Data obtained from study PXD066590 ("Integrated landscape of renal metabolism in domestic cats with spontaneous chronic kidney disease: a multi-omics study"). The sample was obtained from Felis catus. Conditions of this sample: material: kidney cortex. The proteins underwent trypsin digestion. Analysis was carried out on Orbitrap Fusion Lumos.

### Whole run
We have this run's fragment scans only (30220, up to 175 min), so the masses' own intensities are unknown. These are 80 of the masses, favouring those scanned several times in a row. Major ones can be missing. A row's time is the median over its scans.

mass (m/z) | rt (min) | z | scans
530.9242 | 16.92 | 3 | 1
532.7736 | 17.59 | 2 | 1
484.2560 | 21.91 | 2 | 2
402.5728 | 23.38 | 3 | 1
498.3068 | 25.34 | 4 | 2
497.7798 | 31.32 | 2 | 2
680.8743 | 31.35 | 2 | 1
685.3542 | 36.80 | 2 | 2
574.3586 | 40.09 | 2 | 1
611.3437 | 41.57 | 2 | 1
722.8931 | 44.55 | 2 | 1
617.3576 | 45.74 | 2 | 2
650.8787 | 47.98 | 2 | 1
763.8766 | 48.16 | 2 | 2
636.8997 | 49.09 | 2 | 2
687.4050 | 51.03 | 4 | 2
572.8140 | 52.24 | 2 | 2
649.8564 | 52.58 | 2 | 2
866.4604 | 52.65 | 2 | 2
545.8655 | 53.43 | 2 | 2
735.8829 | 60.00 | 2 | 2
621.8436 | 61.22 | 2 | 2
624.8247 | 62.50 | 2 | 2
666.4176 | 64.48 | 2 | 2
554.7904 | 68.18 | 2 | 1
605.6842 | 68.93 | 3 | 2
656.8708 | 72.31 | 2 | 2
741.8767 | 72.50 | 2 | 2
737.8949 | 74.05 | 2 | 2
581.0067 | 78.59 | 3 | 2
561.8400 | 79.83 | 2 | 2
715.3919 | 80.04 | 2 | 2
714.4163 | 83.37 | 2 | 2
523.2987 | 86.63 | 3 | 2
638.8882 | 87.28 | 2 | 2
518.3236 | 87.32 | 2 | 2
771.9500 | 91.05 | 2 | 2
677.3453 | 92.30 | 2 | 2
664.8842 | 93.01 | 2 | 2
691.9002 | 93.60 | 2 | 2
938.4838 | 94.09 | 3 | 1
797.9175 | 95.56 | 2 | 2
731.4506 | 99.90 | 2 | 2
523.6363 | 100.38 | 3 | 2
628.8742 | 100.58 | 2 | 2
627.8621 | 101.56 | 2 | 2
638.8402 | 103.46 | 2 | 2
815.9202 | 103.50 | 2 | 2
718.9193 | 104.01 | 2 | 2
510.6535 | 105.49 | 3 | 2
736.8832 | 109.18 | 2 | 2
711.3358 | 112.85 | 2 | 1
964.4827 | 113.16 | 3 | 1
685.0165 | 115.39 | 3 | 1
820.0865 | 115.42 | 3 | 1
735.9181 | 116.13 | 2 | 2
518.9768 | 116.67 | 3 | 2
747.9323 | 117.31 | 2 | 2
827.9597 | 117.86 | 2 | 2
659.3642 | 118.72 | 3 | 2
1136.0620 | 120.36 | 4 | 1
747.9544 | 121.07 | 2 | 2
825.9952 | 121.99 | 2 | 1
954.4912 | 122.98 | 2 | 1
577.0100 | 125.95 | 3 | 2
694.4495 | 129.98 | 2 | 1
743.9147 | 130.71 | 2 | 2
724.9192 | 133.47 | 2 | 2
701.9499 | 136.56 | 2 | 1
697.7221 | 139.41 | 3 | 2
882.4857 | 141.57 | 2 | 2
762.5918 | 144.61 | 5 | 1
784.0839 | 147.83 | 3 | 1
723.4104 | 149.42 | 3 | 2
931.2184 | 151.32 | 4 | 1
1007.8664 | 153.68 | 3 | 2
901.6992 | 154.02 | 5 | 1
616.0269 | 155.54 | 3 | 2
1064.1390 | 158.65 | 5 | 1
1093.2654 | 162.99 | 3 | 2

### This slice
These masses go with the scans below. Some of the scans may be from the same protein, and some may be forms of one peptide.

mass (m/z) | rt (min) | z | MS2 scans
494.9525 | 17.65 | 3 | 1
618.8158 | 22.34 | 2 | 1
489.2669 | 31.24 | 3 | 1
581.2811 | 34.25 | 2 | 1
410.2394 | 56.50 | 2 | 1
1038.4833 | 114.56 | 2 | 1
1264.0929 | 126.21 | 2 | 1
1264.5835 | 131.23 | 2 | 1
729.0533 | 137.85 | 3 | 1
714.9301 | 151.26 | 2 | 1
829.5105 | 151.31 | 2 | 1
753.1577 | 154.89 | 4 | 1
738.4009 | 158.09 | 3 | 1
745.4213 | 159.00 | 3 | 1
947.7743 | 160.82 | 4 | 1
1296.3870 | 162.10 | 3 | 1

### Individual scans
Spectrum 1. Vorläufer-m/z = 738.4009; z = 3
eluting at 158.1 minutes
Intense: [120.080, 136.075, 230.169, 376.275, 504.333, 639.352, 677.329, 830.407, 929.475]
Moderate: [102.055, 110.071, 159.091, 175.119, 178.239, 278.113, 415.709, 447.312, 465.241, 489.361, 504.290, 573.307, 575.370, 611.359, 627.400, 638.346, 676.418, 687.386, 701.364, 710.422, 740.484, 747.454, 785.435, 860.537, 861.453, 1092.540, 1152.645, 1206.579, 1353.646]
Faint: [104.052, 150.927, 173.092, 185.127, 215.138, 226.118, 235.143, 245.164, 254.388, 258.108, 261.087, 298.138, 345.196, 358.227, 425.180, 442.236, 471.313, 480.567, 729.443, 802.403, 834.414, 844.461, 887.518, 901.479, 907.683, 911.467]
Peptide matches:
  (+229.16)-DIN(+0.98)QEVYNFLATAGAK(+229.16) - 98%
From: Aconitate hydratase, mitochondrial (ACO2, A0ABI8ADN6)
Peak assignments: [(504.333, "y3"), (830.407, "b5"), (929.475, "b6"), (376.275, "y1"), (136.075, "imm(Y)"), (120.080, "imm(F)"), (230.169, "intact tag"), (1206.579, "b8"), (676.418, "y5"), (575.370, "y4"), (747.454, "y6"), (447.312, "y2"), (1092.540, "b7"), (278.113, "YN internal"), (573.307, "b3"), (102.055, "imm(E)"), (1353.646, "b9"), (701.364, "b4"), (860.537, "y7"), (729.443, "y6-H2O"), (425.180, "YNF internal"), (911.467, "b6-H2O"), (258.108, "QE internal"), (901.479, "a6"), (345.196, "b1"), (173.092, "AT internal"), (185.127, "LA internal")]

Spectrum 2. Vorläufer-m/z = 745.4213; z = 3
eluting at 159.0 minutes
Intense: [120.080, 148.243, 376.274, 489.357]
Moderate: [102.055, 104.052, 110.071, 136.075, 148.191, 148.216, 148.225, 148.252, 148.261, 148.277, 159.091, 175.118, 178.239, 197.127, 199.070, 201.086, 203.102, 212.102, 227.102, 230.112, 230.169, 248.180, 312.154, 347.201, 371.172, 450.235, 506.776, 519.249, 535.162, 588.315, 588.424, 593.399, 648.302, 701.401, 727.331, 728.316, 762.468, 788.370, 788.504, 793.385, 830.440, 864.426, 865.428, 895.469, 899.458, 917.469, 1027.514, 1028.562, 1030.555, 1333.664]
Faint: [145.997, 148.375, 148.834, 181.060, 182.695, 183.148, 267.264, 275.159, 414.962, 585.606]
Peptide matches:
  (+229.16)-QTELESLSSELAEVLK(+229.16) - 99%
From: GRIP domain-containing protein (GOLGA4, A0ABI7WRJ9)
Peak assignments: [(489.357, "y2"), (376.274, "y1"), (230.169, "intact tag"), (917.469, "b6"), (588.424, "y3"), (830.440, "b5"), (788.504, "y5"), (899.458, "b6-H2O"), (588.315, "b3"), (1333.664, "b10"), (102.055, "imm(E)"), (1030.555, "b7"), (701.401, "b4")]

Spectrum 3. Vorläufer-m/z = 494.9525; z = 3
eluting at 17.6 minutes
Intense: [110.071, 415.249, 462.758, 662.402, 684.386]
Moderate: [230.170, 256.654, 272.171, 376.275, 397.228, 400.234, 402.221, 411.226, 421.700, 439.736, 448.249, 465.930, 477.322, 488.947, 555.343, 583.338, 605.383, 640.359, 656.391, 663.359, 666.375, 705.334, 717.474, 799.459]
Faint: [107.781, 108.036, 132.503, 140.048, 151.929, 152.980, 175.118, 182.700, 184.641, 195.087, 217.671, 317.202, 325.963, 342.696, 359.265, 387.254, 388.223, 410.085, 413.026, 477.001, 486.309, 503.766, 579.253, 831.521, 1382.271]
Peptide matches:
  (+229.16)-GQPATHGQTK(+229.16) - 99%
From: Large ribosomal subunit protein uL3m (MRPL3, A0ABI7ZCW4)
Peak assignments: [(662.402, "y4"), (684.386, "b5"), (110.071, "imm(H)"), (415.249, "b2"), (583.338, "b4"), (400.234, "y5²⁺"), (376.275, "y1"), (605.383, "y3"), (477.322, "y2"), (230.170, "intact tag"), (666.375, "b5-H2O"), (411.226, "b6²⁺"), (555.343, "a4"), (439.736, "b7²⁺"), (488.947, "p-H2O³⁺"), (656.391, "a5"), (402.221, "b6-H2O²⁺"), (799.459, "y5"), (387.254, "a2"), (503.766, "b8²⁺"), (195.087, "HG internal")]

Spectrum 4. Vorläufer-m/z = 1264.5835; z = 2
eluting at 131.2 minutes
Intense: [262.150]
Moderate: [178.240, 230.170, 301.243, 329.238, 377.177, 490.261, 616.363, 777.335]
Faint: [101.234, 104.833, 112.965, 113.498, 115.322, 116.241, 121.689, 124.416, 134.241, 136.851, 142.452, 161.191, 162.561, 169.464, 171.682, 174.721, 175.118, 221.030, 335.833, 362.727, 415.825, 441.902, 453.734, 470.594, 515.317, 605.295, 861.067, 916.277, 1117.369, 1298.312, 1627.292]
Peptide matches:
  (+229.16)-VWTSGQVEEYDLDGDDIN(+0.98)SR - 90%
From: Aquaporin-1 (AQP1, A0ABI7XLC5)
Peak assignments: [(262.150, "y2"), (230.170, "intact tag"), (301.243, "a1"), (329.238, "b1"), (490.261, "y4"), (777.335, "y7"), (377.177, "y3"), (616.363, "b3"), (175.118, "y1"), (515.317, "b2")]

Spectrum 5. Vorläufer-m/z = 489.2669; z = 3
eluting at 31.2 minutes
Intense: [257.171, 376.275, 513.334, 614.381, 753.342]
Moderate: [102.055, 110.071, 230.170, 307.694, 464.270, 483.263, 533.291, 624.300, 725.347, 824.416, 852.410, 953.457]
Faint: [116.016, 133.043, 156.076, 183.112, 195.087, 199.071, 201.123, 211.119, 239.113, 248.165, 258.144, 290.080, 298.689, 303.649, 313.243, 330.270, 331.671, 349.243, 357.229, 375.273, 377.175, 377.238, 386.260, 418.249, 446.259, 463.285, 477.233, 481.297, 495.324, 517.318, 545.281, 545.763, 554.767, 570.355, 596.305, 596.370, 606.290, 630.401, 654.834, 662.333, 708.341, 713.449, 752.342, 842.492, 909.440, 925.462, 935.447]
Peptide matches:
  (+229.16)-FSC(+57.02)EVTHK(+229.16) - 99%
From: Ig kappa chain (A0A291NH16)
Peak assignments: [(753.342, "b4"), (376.275, "y1"), (513.334, "y2"), (257.171, "y2²⁺"), (614.381, "y3"), (624.300, "b3"), (230.170, "intact tag"), (852.410, "b5"), (725.347, "a4"), (110.071, "imm(H)"), (307.694, "y3²⁺"), (464.270, "b2"), (953.457, "b6"), (483.263, "p-H2O³⁺"), (102.055, "imm(E)"), (824.416, "a5"), (596.305, "a3"), (935.447, "b6-H2O"), (377.238, "b1"), (713.449, "y4"), (239.113, "TH internal"), (545.281, "y7²⁺"), (596.370, "y3-H2O"), (357.229, "y4²⁺"), (925.462, "a6"), (133.043, "imm(C(cam))"), (298.689, "y3-H2O²⁺"), (201.123, "VT internal"), (495.324, "y2-H2O"), (606.290, "b3-H2O"), (446.259, "b2-H2O"), (545.763, "b7²⁺"), (349.243, "a1"), (290.080, "C(+57.02)E internal"), (183.112, "VT-H2O internal"), (842.492, "y5"), (211.119, "TH-CO internal")]

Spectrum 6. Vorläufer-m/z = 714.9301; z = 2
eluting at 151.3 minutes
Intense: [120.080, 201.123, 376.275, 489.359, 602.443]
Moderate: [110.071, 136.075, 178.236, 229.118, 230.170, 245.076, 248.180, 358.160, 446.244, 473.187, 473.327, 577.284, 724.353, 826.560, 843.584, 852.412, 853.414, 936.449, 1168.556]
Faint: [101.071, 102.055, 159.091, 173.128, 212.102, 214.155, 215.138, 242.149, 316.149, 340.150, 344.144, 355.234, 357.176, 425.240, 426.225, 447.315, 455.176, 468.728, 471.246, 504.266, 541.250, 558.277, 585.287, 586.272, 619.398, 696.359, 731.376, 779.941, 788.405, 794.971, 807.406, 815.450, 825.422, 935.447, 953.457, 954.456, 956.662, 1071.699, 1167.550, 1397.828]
Peptide matches:
  DLEDLQILIK(+229.16) - 99%
From: Aconitate hydratase, mitochondrial (ACO2, A0ABI8ADN6)
Peak assignments: [(602.443, "y3"), (376.275, "y1"), (489.359, "y2"), (201.123, "a2"), (230.170, "intact tag"), (229.118, "b2"), (843.584, "y5"), (473.187, "b4"), (358.160, "b3"), (826.560, "y5-NH3"), (245.076, "ED internal"), (340.150, "b3-H2O"), (242.149, "LQ internal"), (586.272, "b5"), (102.055, "imm(E)"), (101.071, "imm(Q)"), (455.176, "b4-H2O"), (558.277, "a5"), (357.176, "DLQ internal"), (956.662, "y6"), (1071.699, "y7"), (355.234, "LQI internal"), (471.246, "LEDL internal"), (214.155, "LQ-CO internal")]

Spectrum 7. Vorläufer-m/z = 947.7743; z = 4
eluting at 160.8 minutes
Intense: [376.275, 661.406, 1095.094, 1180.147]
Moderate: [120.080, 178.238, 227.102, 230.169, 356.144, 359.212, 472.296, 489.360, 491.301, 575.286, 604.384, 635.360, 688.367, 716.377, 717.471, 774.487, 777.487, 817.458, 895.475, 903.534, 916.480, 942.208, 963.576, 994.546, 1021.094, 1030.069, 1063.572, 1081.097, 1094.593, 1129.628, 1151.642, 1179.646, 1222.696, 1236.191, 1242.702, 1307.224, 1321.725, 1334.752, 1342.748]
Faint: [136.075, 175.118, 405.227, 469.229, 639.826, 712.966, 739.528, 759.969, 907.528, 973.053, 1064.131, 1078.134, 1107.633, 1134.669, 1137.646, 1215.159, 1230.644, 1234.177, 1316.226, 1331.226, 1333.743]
Peptide matches:
  (+229.16)-EIYPYVIQELRPTLNELGISTPEELGLDK(+229.16) - 99%
From: Cytochrome c oxidase subunit 5A, mitochondrial (COX5A, A0ABI7ZZN3)
Peak assignments: [(1180.147, "b18²⁺ iso1"), (1095.094, "b16²⁺ iso1"), (376.275, "y1"), (661.406, "y4"), (1129.628, "y8"), (1179.646, "b18²⁺"), (230.169, "intact tag"), (1094.593, "b16²⁺"), (491.301, "y2"), (635.360, "b3"), (356.144, "PEE internal"), (994.546, "b6"), (472.296, "b2"), (817.458, "b11²⁺"), (774.487, "y5"), (359.212, "b1"), (227.102, "PE internal"), (604.384, "y3"), (895.475, "b5"), (1030.069, "b15²⁺"), (1321.725, "b21-NH3²⁺"), (1236.191, "b19²⁺"), (903.534, "y6"), (973.053, "b14²⁺"), (1107.633, "b7"), (136.075, "imm(Y)"), (469.229, "PEEL internal")]

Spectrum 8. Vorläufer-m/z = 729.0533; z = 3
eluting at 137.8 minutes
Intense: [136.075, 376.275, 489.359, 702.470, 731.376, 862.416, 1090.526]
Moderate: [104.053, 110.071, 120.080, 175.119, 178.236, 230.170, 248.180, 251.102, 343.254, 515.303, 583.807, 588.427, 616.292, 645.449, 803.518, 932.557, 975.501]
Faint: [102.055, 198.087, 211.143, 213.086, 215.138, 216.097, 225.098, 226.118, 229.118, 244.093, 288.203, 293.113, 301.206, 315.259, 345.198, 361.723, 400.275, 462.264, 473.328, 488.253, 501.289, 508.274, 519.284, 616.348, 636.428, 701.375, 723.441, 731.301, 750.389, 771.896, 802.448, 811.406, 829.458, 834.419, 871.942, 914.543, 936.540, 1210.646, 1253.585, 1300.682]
Peptide matches:
  (+229.16)-AVDTDMIDYETGGVLK(+229.16) - 99%
From: nucleoside diphosphate phosphatase (ENTPD5, A0ABI8A8Q8)
Peak assignments: [(1090.526, "b8"), (731.376, "b5"), (489.359, "y2"), (862.416, "b6"), (376.275, "y1"), (136.075, "imm(Y)"), (702.470, "y5"), (230.170, "intact tag"), (803.518, "y6"), (645.449, "y4"), (975.501, "b7"), (588.427, "y3"), (515.303, "b3"), (104.053, "imm(M)"), (932.557, "y7"), (229.118, "ID internal"), (293.113, "YE internal"), (102.055, "imm(E)"), (216.097, "TGG internal"), (1210.646, "y9"), (1253.585, "b9"), (834.419, "a6"), (301.206, "b1"), (914.543, "y7-H2O"), (616.348, "b4"), (400.275, "b2"), (198.087, "TGG-H2O internal")]

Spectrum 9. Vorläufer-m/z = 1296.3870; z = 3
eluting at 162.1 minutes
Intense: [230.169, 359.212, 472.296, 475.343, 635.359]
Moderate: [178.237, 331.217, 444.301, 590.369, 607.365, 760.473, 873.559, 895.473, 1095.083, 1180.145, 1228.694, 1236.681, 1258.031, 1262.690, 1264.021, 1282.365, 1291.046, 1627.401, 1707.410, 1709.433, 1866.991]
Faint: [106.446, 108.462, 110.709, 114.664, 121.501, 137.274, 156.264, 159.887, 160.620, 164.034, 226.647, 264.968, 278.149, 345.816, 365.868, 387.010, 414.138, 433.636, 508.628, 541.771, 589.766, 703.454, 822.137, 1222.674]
Relative to scan 7, the neutral mass is about 99.07 Da heavier. The peaks in common include scan 7's b1, b2, b3 and b5. Moved by the same mass: scan 7's y1 to 475.343 (y2 here), y2 to 590.369 (y3 here), y3 to 703.454 (y4 here), y4 to 760.473 (y5 here), y5 to 873.559 (y6 here).
Peptide matches:
  (+229.16)-EIYPYVIQELRPTLNELGISTPEELGLDK(+229.16)V - 90%
From: Cytochrome c oxidase subunit 5A, mitochondrial (COX5A, A0ABI7ZZN3)
Peak assignments: [(359.212, "b1"), (475.343, "y2"), (472.296, "b2"), (635.359, "b3"), (230.169, "intact tag"), (1228.694, "y9"), (444.301, "a2"), (331.217, "a1"), (607.365, "a3"), (760.473, "y5"), (873.559, "y6"), (895.473, "b5"), (590.369, "y3"), (703.454, "y4")]

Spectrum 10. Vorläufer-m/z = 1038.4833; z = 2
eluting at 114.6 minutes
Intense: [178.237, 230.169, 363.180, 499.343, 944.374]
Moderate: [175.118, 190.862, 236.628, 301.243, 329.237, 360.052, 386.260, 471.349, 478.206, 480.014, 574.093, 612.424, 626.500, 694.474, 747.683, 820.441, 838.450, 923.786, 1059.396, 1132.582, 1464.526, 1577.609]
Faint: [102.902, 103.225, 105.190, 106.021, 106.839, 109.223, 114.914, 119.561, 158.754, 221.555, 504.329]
Peptide matches:
  (+229.16)-VGLIGSC(+57.02)TN(+0.98)SSYEDMGR - 99%
From: Aconitate hydratase, mitochondrial (ACO2, A0ABI8ADN6)
Peak assignments: [(944.374, "y8"), (363.180, "y3"), (230.169, "intact tag"), (499.343, "b3"), (386.260, "b2"), (1132.582, "b9"), (471.349, "a3"), (329.237, "b1"), (1464.526, "y13"), (612.424, "b4"), (301.243, "a1"), (1059.396, "y9"), (1577.609, "y14"), (478.206, "y4"), (175.118, "y1")]

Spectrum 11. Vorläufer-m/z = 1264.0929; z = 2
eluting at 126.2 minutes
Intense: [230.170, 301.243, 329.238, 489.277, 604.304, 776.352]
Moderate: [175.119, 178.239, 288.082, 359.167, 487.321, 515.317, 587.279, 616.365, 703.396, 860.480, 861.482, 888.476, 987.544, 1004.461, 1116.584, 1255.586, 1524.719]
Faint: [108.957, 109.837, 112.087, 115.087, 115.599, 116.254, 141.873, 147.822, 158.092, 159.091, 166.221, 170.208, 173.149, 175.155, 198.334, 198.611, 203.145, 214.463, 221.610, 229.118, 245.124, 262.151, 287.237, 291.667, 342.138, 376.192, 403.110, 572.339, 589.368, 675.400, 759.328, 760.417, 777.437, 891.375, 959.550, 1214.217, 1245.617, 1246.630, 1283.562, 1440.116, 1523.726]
Compared with scan 4, the neutral mass is about 0.98 Da lighter. Recurring here: scan 4's b1, b2, b3, y1 and y2. Shifted by that mass: scan 4's y3 to 376.192, y4 to 489.277, y7 to 776.352.
Peptide matches:
  (+229.16)-VWTSGQVEEYDLDGDDINSR - 99%
From: Aquaporin-1 (AQP1, A0ABI7XLC5)
Peak assignments: [(776.352, "y7"), (230.170, "intact tag"), (329.238, "b1"), (489.277, "y4"), (301.243, "a1"), (604.304, "y5"), (1004.461, "y9"), (888.476, "b6"), (515.317, "b2"), (616.365, "b3"), (359.167, "y3-NH3"), (175.119, "y1"), (1255.586, "p-NH3²⁺"), (861.482, "a6 iso1"), (860.480, "a6"), (987.544, "b7"), (1116.584, "b8"), (487.321, "a2"), (587.279, "y5-NH3"), (703.396, "b4"), (288.082, "DGD internal"), (891.375, "y8"), (158.092, "y1-NH3"), (759.328, "y7-NH3"), (760.417, "b5"), (376.192, "y3"), (159.091, "imm(W)"), (1246.630, "b9 iso1"), (403.110, "DGDD internal"), (959.550, "a7"), (1245.617, "b9"), (262.151, "y2"), (1523.726, "b11"), (675.400, "a4"), (245.124, "y2-NH3"), (229.118, "VE internal"), (112.087, "imm(R-NH3)")]

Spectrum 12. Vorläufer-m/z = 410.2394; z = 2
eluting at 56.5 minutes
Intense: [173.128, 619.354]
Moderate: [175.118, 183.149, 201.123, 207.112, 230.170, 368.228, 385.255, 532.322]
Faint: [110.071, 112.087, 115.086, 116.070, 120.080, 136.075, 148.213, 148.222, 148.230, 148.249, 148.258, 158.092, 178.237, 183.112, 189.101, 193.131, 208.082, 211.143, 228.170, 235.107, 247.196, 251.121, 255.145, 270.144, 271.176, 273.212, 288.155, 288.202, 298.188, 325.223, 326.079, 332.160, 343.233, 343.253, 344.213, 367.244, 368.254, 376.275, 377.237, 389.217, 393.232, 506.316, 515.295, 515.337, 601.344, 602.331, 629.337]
Peptide matches: unassigned

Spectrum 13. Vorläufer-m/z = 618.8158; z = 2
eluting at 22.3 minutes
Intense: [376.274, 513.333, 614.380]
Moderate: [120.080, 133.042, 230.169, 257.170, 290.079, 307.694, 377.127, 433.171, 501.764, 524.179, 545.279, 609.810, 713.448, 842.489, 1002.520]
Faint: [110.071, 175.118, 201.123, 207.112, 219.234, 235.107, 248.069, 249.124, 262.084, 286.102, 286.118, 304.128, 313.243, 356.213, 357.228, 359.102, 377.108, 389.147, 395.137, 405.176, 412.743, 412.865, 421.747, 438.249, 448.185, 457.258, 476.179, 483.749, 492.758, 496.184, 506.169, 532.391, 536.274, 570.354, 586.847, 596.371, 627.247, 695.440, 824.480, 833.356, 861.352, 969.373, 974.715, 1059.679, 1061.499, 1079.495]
Compared with scan 5, this peptide measures about 229.16 Da lighter. Shared peaks include that scan's y1, y2, y3, y4, y4²⁺, y5 and y7²⁺. Shifted by that mass: scan 5's b2 to 235.107, b3 to 395.137, b4 to 524.179.
Peptide matches:
  FSC(+57.02)EVTHK(+229.16) - 99%
From: Ig kappa chain (A0A291NH16)
Peak assignments: [(614.380, "y3"), (513.333, "y2"), (376.274, "y1"), (713.448, "y4"), (545.279, "y7²⁺"), (501.764, "y6²⁺"), (230.169, "intact tag"), (290.079, "C(+57.02)E internal"), (133.042, "imm(C(cam))"), (842.489, "y5"), (524.179, "b4"), (609.810, "p-H2O²⁺"), (377.127, "b3-H2O"), (120.080, "imm(F)"), (1002.520, "y6"), (389.147, "C(+57.02)EV internal"), (536.274, "y7-H2O²⁺"), (248.069, "SC(+57.02) internal"), (207.112, "a2"), (235.107, "b2"), (357.228, "y4²⁺"), (476.179, "SC(+57.02)EV internal"), (496.184, "a4"), (377.108, "SC(+57.02)E internal"), (395.137, "b3"), (110.071, "imm(H)"), (412.743, "y5-H2O²⁺"), (596.371, "y3-H2O"), (262.084, "C(+57.02)E-CO internal"), (492.758, "y6-H2O²⁺"), (824.480, "y5-H2O"), (861.352, "b7"), (506.169, "b4-H2O"), (695.440, "y4-H2O"), (421.747, "y5²⁺"), (833.356, "a7"), (201.123, "VT internal"), (359.102, "SC(+57.02)E-H2O internal")]

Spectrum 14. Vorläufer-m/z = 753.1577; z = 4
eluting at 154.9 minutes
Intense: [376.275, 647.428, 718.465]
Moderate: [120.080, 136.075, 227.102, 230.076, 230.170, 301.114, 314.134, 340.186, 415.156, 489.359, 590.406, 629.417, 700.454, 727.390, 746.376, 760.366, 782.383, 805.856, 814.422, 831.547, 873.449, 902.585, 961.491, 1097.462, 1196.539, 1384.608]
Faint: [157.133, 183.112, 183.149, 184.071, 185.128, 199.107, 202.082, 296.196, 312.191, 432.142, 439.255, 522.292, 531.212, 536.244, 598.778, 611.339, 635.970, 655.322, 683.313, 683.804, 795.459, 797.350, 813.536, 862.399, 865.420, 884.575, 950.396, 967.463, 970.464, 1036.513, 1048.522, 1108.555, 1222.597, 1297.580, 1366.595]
Peptide matches:
  NDANPETHAFVTSPEIVTALAIAGTLK(+229.16) - 99%
From: Aconitate hydratase, mitochondrial (ACO2, A0ABI8ADN6)
Peak assignments: [(647.428, "y4"), (376.275, "y1"), (718.465, "y5"), (230.076, "b2"), (489.359, "y2"), (227.102, "PE internal"), (1196.539, "b11"), (301.114, "b3"), (590.406, "y3"), (230.170, "intact tag"), (700.454, "y12²⁺"), (629.417, "y4-H2O"), (831.547, "y6"), (340.186, "PEI internal"), (1097.462, "b10"), (120.080, "imm(F)"), (805.856, "b15²⁺"), (902.585, "y7"), (1384.608, "b13"), (415.156, "b4"), (314.134, "SPE internal"), (813.536, "y6-H2O"), (950.396, "b9"), (884.575, "y7-H2O"), (202.082, "a2"), (185.128, "AL internal"), (683.804, "b13-H2O²⁺"), (439.255, "PEIV internal"), (1366.595, "b13-H2O"), (797.350, "b15-NH3²⁺"), (157.133, "AL-CO internal"), (683.313, "PETHAF internal"), (1297.580, "b12"), (862.399, "b16²⁺"), (199.107, "PE-CO internal"), (611.339, "PEIVTA internal"), (536.244, "PETHA internal")]

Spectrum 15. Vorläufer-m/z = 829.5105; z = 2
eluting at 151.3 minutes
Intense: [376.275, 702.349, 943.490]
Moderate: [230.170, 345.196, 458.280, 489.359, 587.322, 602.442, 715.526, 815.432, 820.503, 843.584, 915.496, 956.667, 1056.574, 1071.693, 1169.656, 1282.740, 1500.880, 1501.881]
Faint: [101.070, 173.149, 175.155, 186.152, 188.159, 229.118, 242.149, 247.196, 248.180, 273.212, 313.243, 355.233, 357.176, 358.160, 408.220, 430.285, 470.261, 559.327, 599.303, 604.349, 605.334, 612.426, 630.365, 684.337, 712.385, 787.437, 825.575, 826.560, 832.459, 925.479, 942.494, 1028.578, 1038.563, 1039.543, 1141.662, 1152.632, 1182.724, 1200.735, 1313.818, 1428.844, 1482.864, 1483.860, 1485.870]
Relative to scan 6, the neutral mass is about 229.16 Da heavier. Recurring here: scan 6's y1, y2, y3, y5, y6 and y7. Shifted by that mass: scan 6's b2 to 458.280, b3 to 587.322, b4 to 702.349, b5 to 815.432.
Peptide matches:
  (+229.16)-DLEDLQILIK(+229.16) - 99%
From: Aconitate hydratase, mitochondrial (ACO2, A0ABI8ADN6)
Peak assignments: [(702.349, "b4"), (943.490, "b6"), (376.275, "y1"), (1056.574, "b7"), (602.442, "y3"), (230.170, "intact tag"), (345.196, "b1"), (1169.656, "b8"), (815.432, "b5"), (489.359, "y2"), (956.667, "y6"), (715.526, "y4"), (587.322, "b3"), (843.584, "y5"), (458.280, "b2"), (1282.740, "b9"), (915.496, "a6"), (1071.693, "y7"), (820.503, "p-H2O²⁺"), (1200.735, "y8"), (430.285, "a2"), (1313.818, "y9"), (559.327, "a3"), (1028.578, "a7"), (787.437, "a5"), (242.149, "LQ internal"), (826.560, "y5-NH3"), (355.233, "LQI internal"), (925.479, "b6-H2O"), (357.176, "DLQ internal"), (1141.662, "a8"), (358.160, "LED internal"), (684.337, "b4-H2O"), (1038.563, "b7-H2O"), (101.070, "imm(Q)"), (1039.543, "b7-NH3"), (1152.632, "b8-NH3"), (1182.724, "y8-H2O"), (229.118, "DL internal"), (470.261, "DLQI internal")]

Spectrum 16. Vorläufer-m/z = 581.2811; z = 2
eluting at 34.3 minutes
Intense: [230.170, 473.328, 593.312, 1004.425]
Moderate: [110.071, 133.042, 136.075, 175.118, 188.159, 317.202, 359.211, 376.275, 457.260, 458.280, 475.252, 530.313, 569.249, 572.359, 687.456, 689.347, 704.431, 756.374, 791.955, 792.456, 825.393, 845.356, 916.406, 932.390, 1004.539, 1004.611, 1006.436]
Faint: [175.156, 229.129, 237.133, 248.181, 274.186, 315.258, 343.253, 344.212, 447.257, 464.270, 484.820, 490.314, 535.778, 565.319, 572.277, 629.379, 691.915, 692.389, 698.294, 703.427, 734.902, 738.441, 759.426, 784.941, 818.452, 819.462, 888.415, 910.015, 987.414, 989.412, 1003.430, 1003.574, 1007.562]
Peptide matches:
  (+229.16)-SFEYC(+57.02)AR - 98%
From: Mitochondrial Rho GTPase (RHOT1, A0ABI8A565)
Peak assignments: [(230.170, "intact tag"), (593.312, "b3"), (175.118, "y1"), (756.374, "b4"), (916.406, "b5"), (136.075, "imm(Y)"), (569.249, "y4"), (845.356, "y6"), (133.042, "imm(C(cam))"), (317.202, "b1"), (464.270, "b2"), (888.415, "a5"), (572.277, "p-H2O²⁺"), (565.319, "a3"), (229.129, "y2-NH3"), (698.294, "y5")]

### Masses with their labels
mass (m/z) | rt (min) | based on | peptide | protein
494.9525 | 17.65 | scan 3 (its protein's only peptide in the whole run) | (+229.16)-GQPATHGQTK(+229.16) | MRPL3 (rests on one peptide)
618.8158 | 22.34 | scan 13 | FSC(+57.02)EVTHK(+229.16) | Ig kappa chain (A0A291NH16)
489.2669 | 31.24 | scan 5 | (+229.16)-FSC(+57.02)EVTHK(+229.16) | Ig kappa chain (A0A291NH16)
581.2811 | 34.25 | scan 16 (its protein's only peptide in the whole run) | (+229.16)-SFEYC(+57.02)AR | RHOT1 (rests on one peptide)
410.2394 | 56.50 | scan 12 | unassigned | -
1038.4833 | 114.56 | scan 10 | (+229.16)-VGLIGSC(+57.02)TN(+0.98)SSYEDMGR | ACO2
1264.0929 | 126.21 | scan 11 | (+229.16)-VWTSGQVEEYDLDGDDINSR | AQP1
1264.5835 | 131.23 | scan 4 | (+229.16)-VWTSGQVEEYDLDGDDIN(+0.98)SR | AQP1
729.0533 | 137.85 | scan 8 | (+229.16)-AVDTDMIDYETGGVLK(+229.16) | ENTPD5
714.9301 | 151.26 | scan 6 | DLEDLQILIK(+229.16) | ACO2
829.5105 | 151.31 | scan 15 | (+229.16)-DLEDLQILIK(+229.16) | ACO2
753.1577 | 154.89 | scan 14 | NDANPETHAFVTSPEIVTALAIAGTLK(+229.16) | ACO2
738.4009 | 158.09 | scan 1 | (+229.16)-DIN(+0.98)QEVYNFLATAGAK(+229.16) | ACO2
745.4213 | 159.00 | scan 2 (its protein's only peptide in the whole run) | (+229.16)-QTELESLSSELAEVLK(+229.16) | GOLGA4 (rests on one peptide)
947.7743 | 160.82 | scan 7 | (+229.16)-EIYPYVIQELRPTLNELGISTPEELGLDK(+229.16) | COX5A
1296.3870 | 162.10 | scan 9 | (+229.16)-EIYPYVIQELRPTLNELGISTPEELGLDK(+229.16)V | COX5A

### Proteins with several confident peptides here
- Scans 1, 6, 10, 14 and 15: 4 peptides of Aconitate hydratase, mitochondrial (ACO2, A0ABI8ADN6). These scans cover residues 152-167, 386-402, 487-513 and 585-594 of its 788 residues.
- Scans 7 and 9: 2 peptides of Cytochrome c oxidase subunit 5A, mitochondrial (COX5A, A0ABI7ZZN3). These scans cover residues 84-113 of its 113 residues.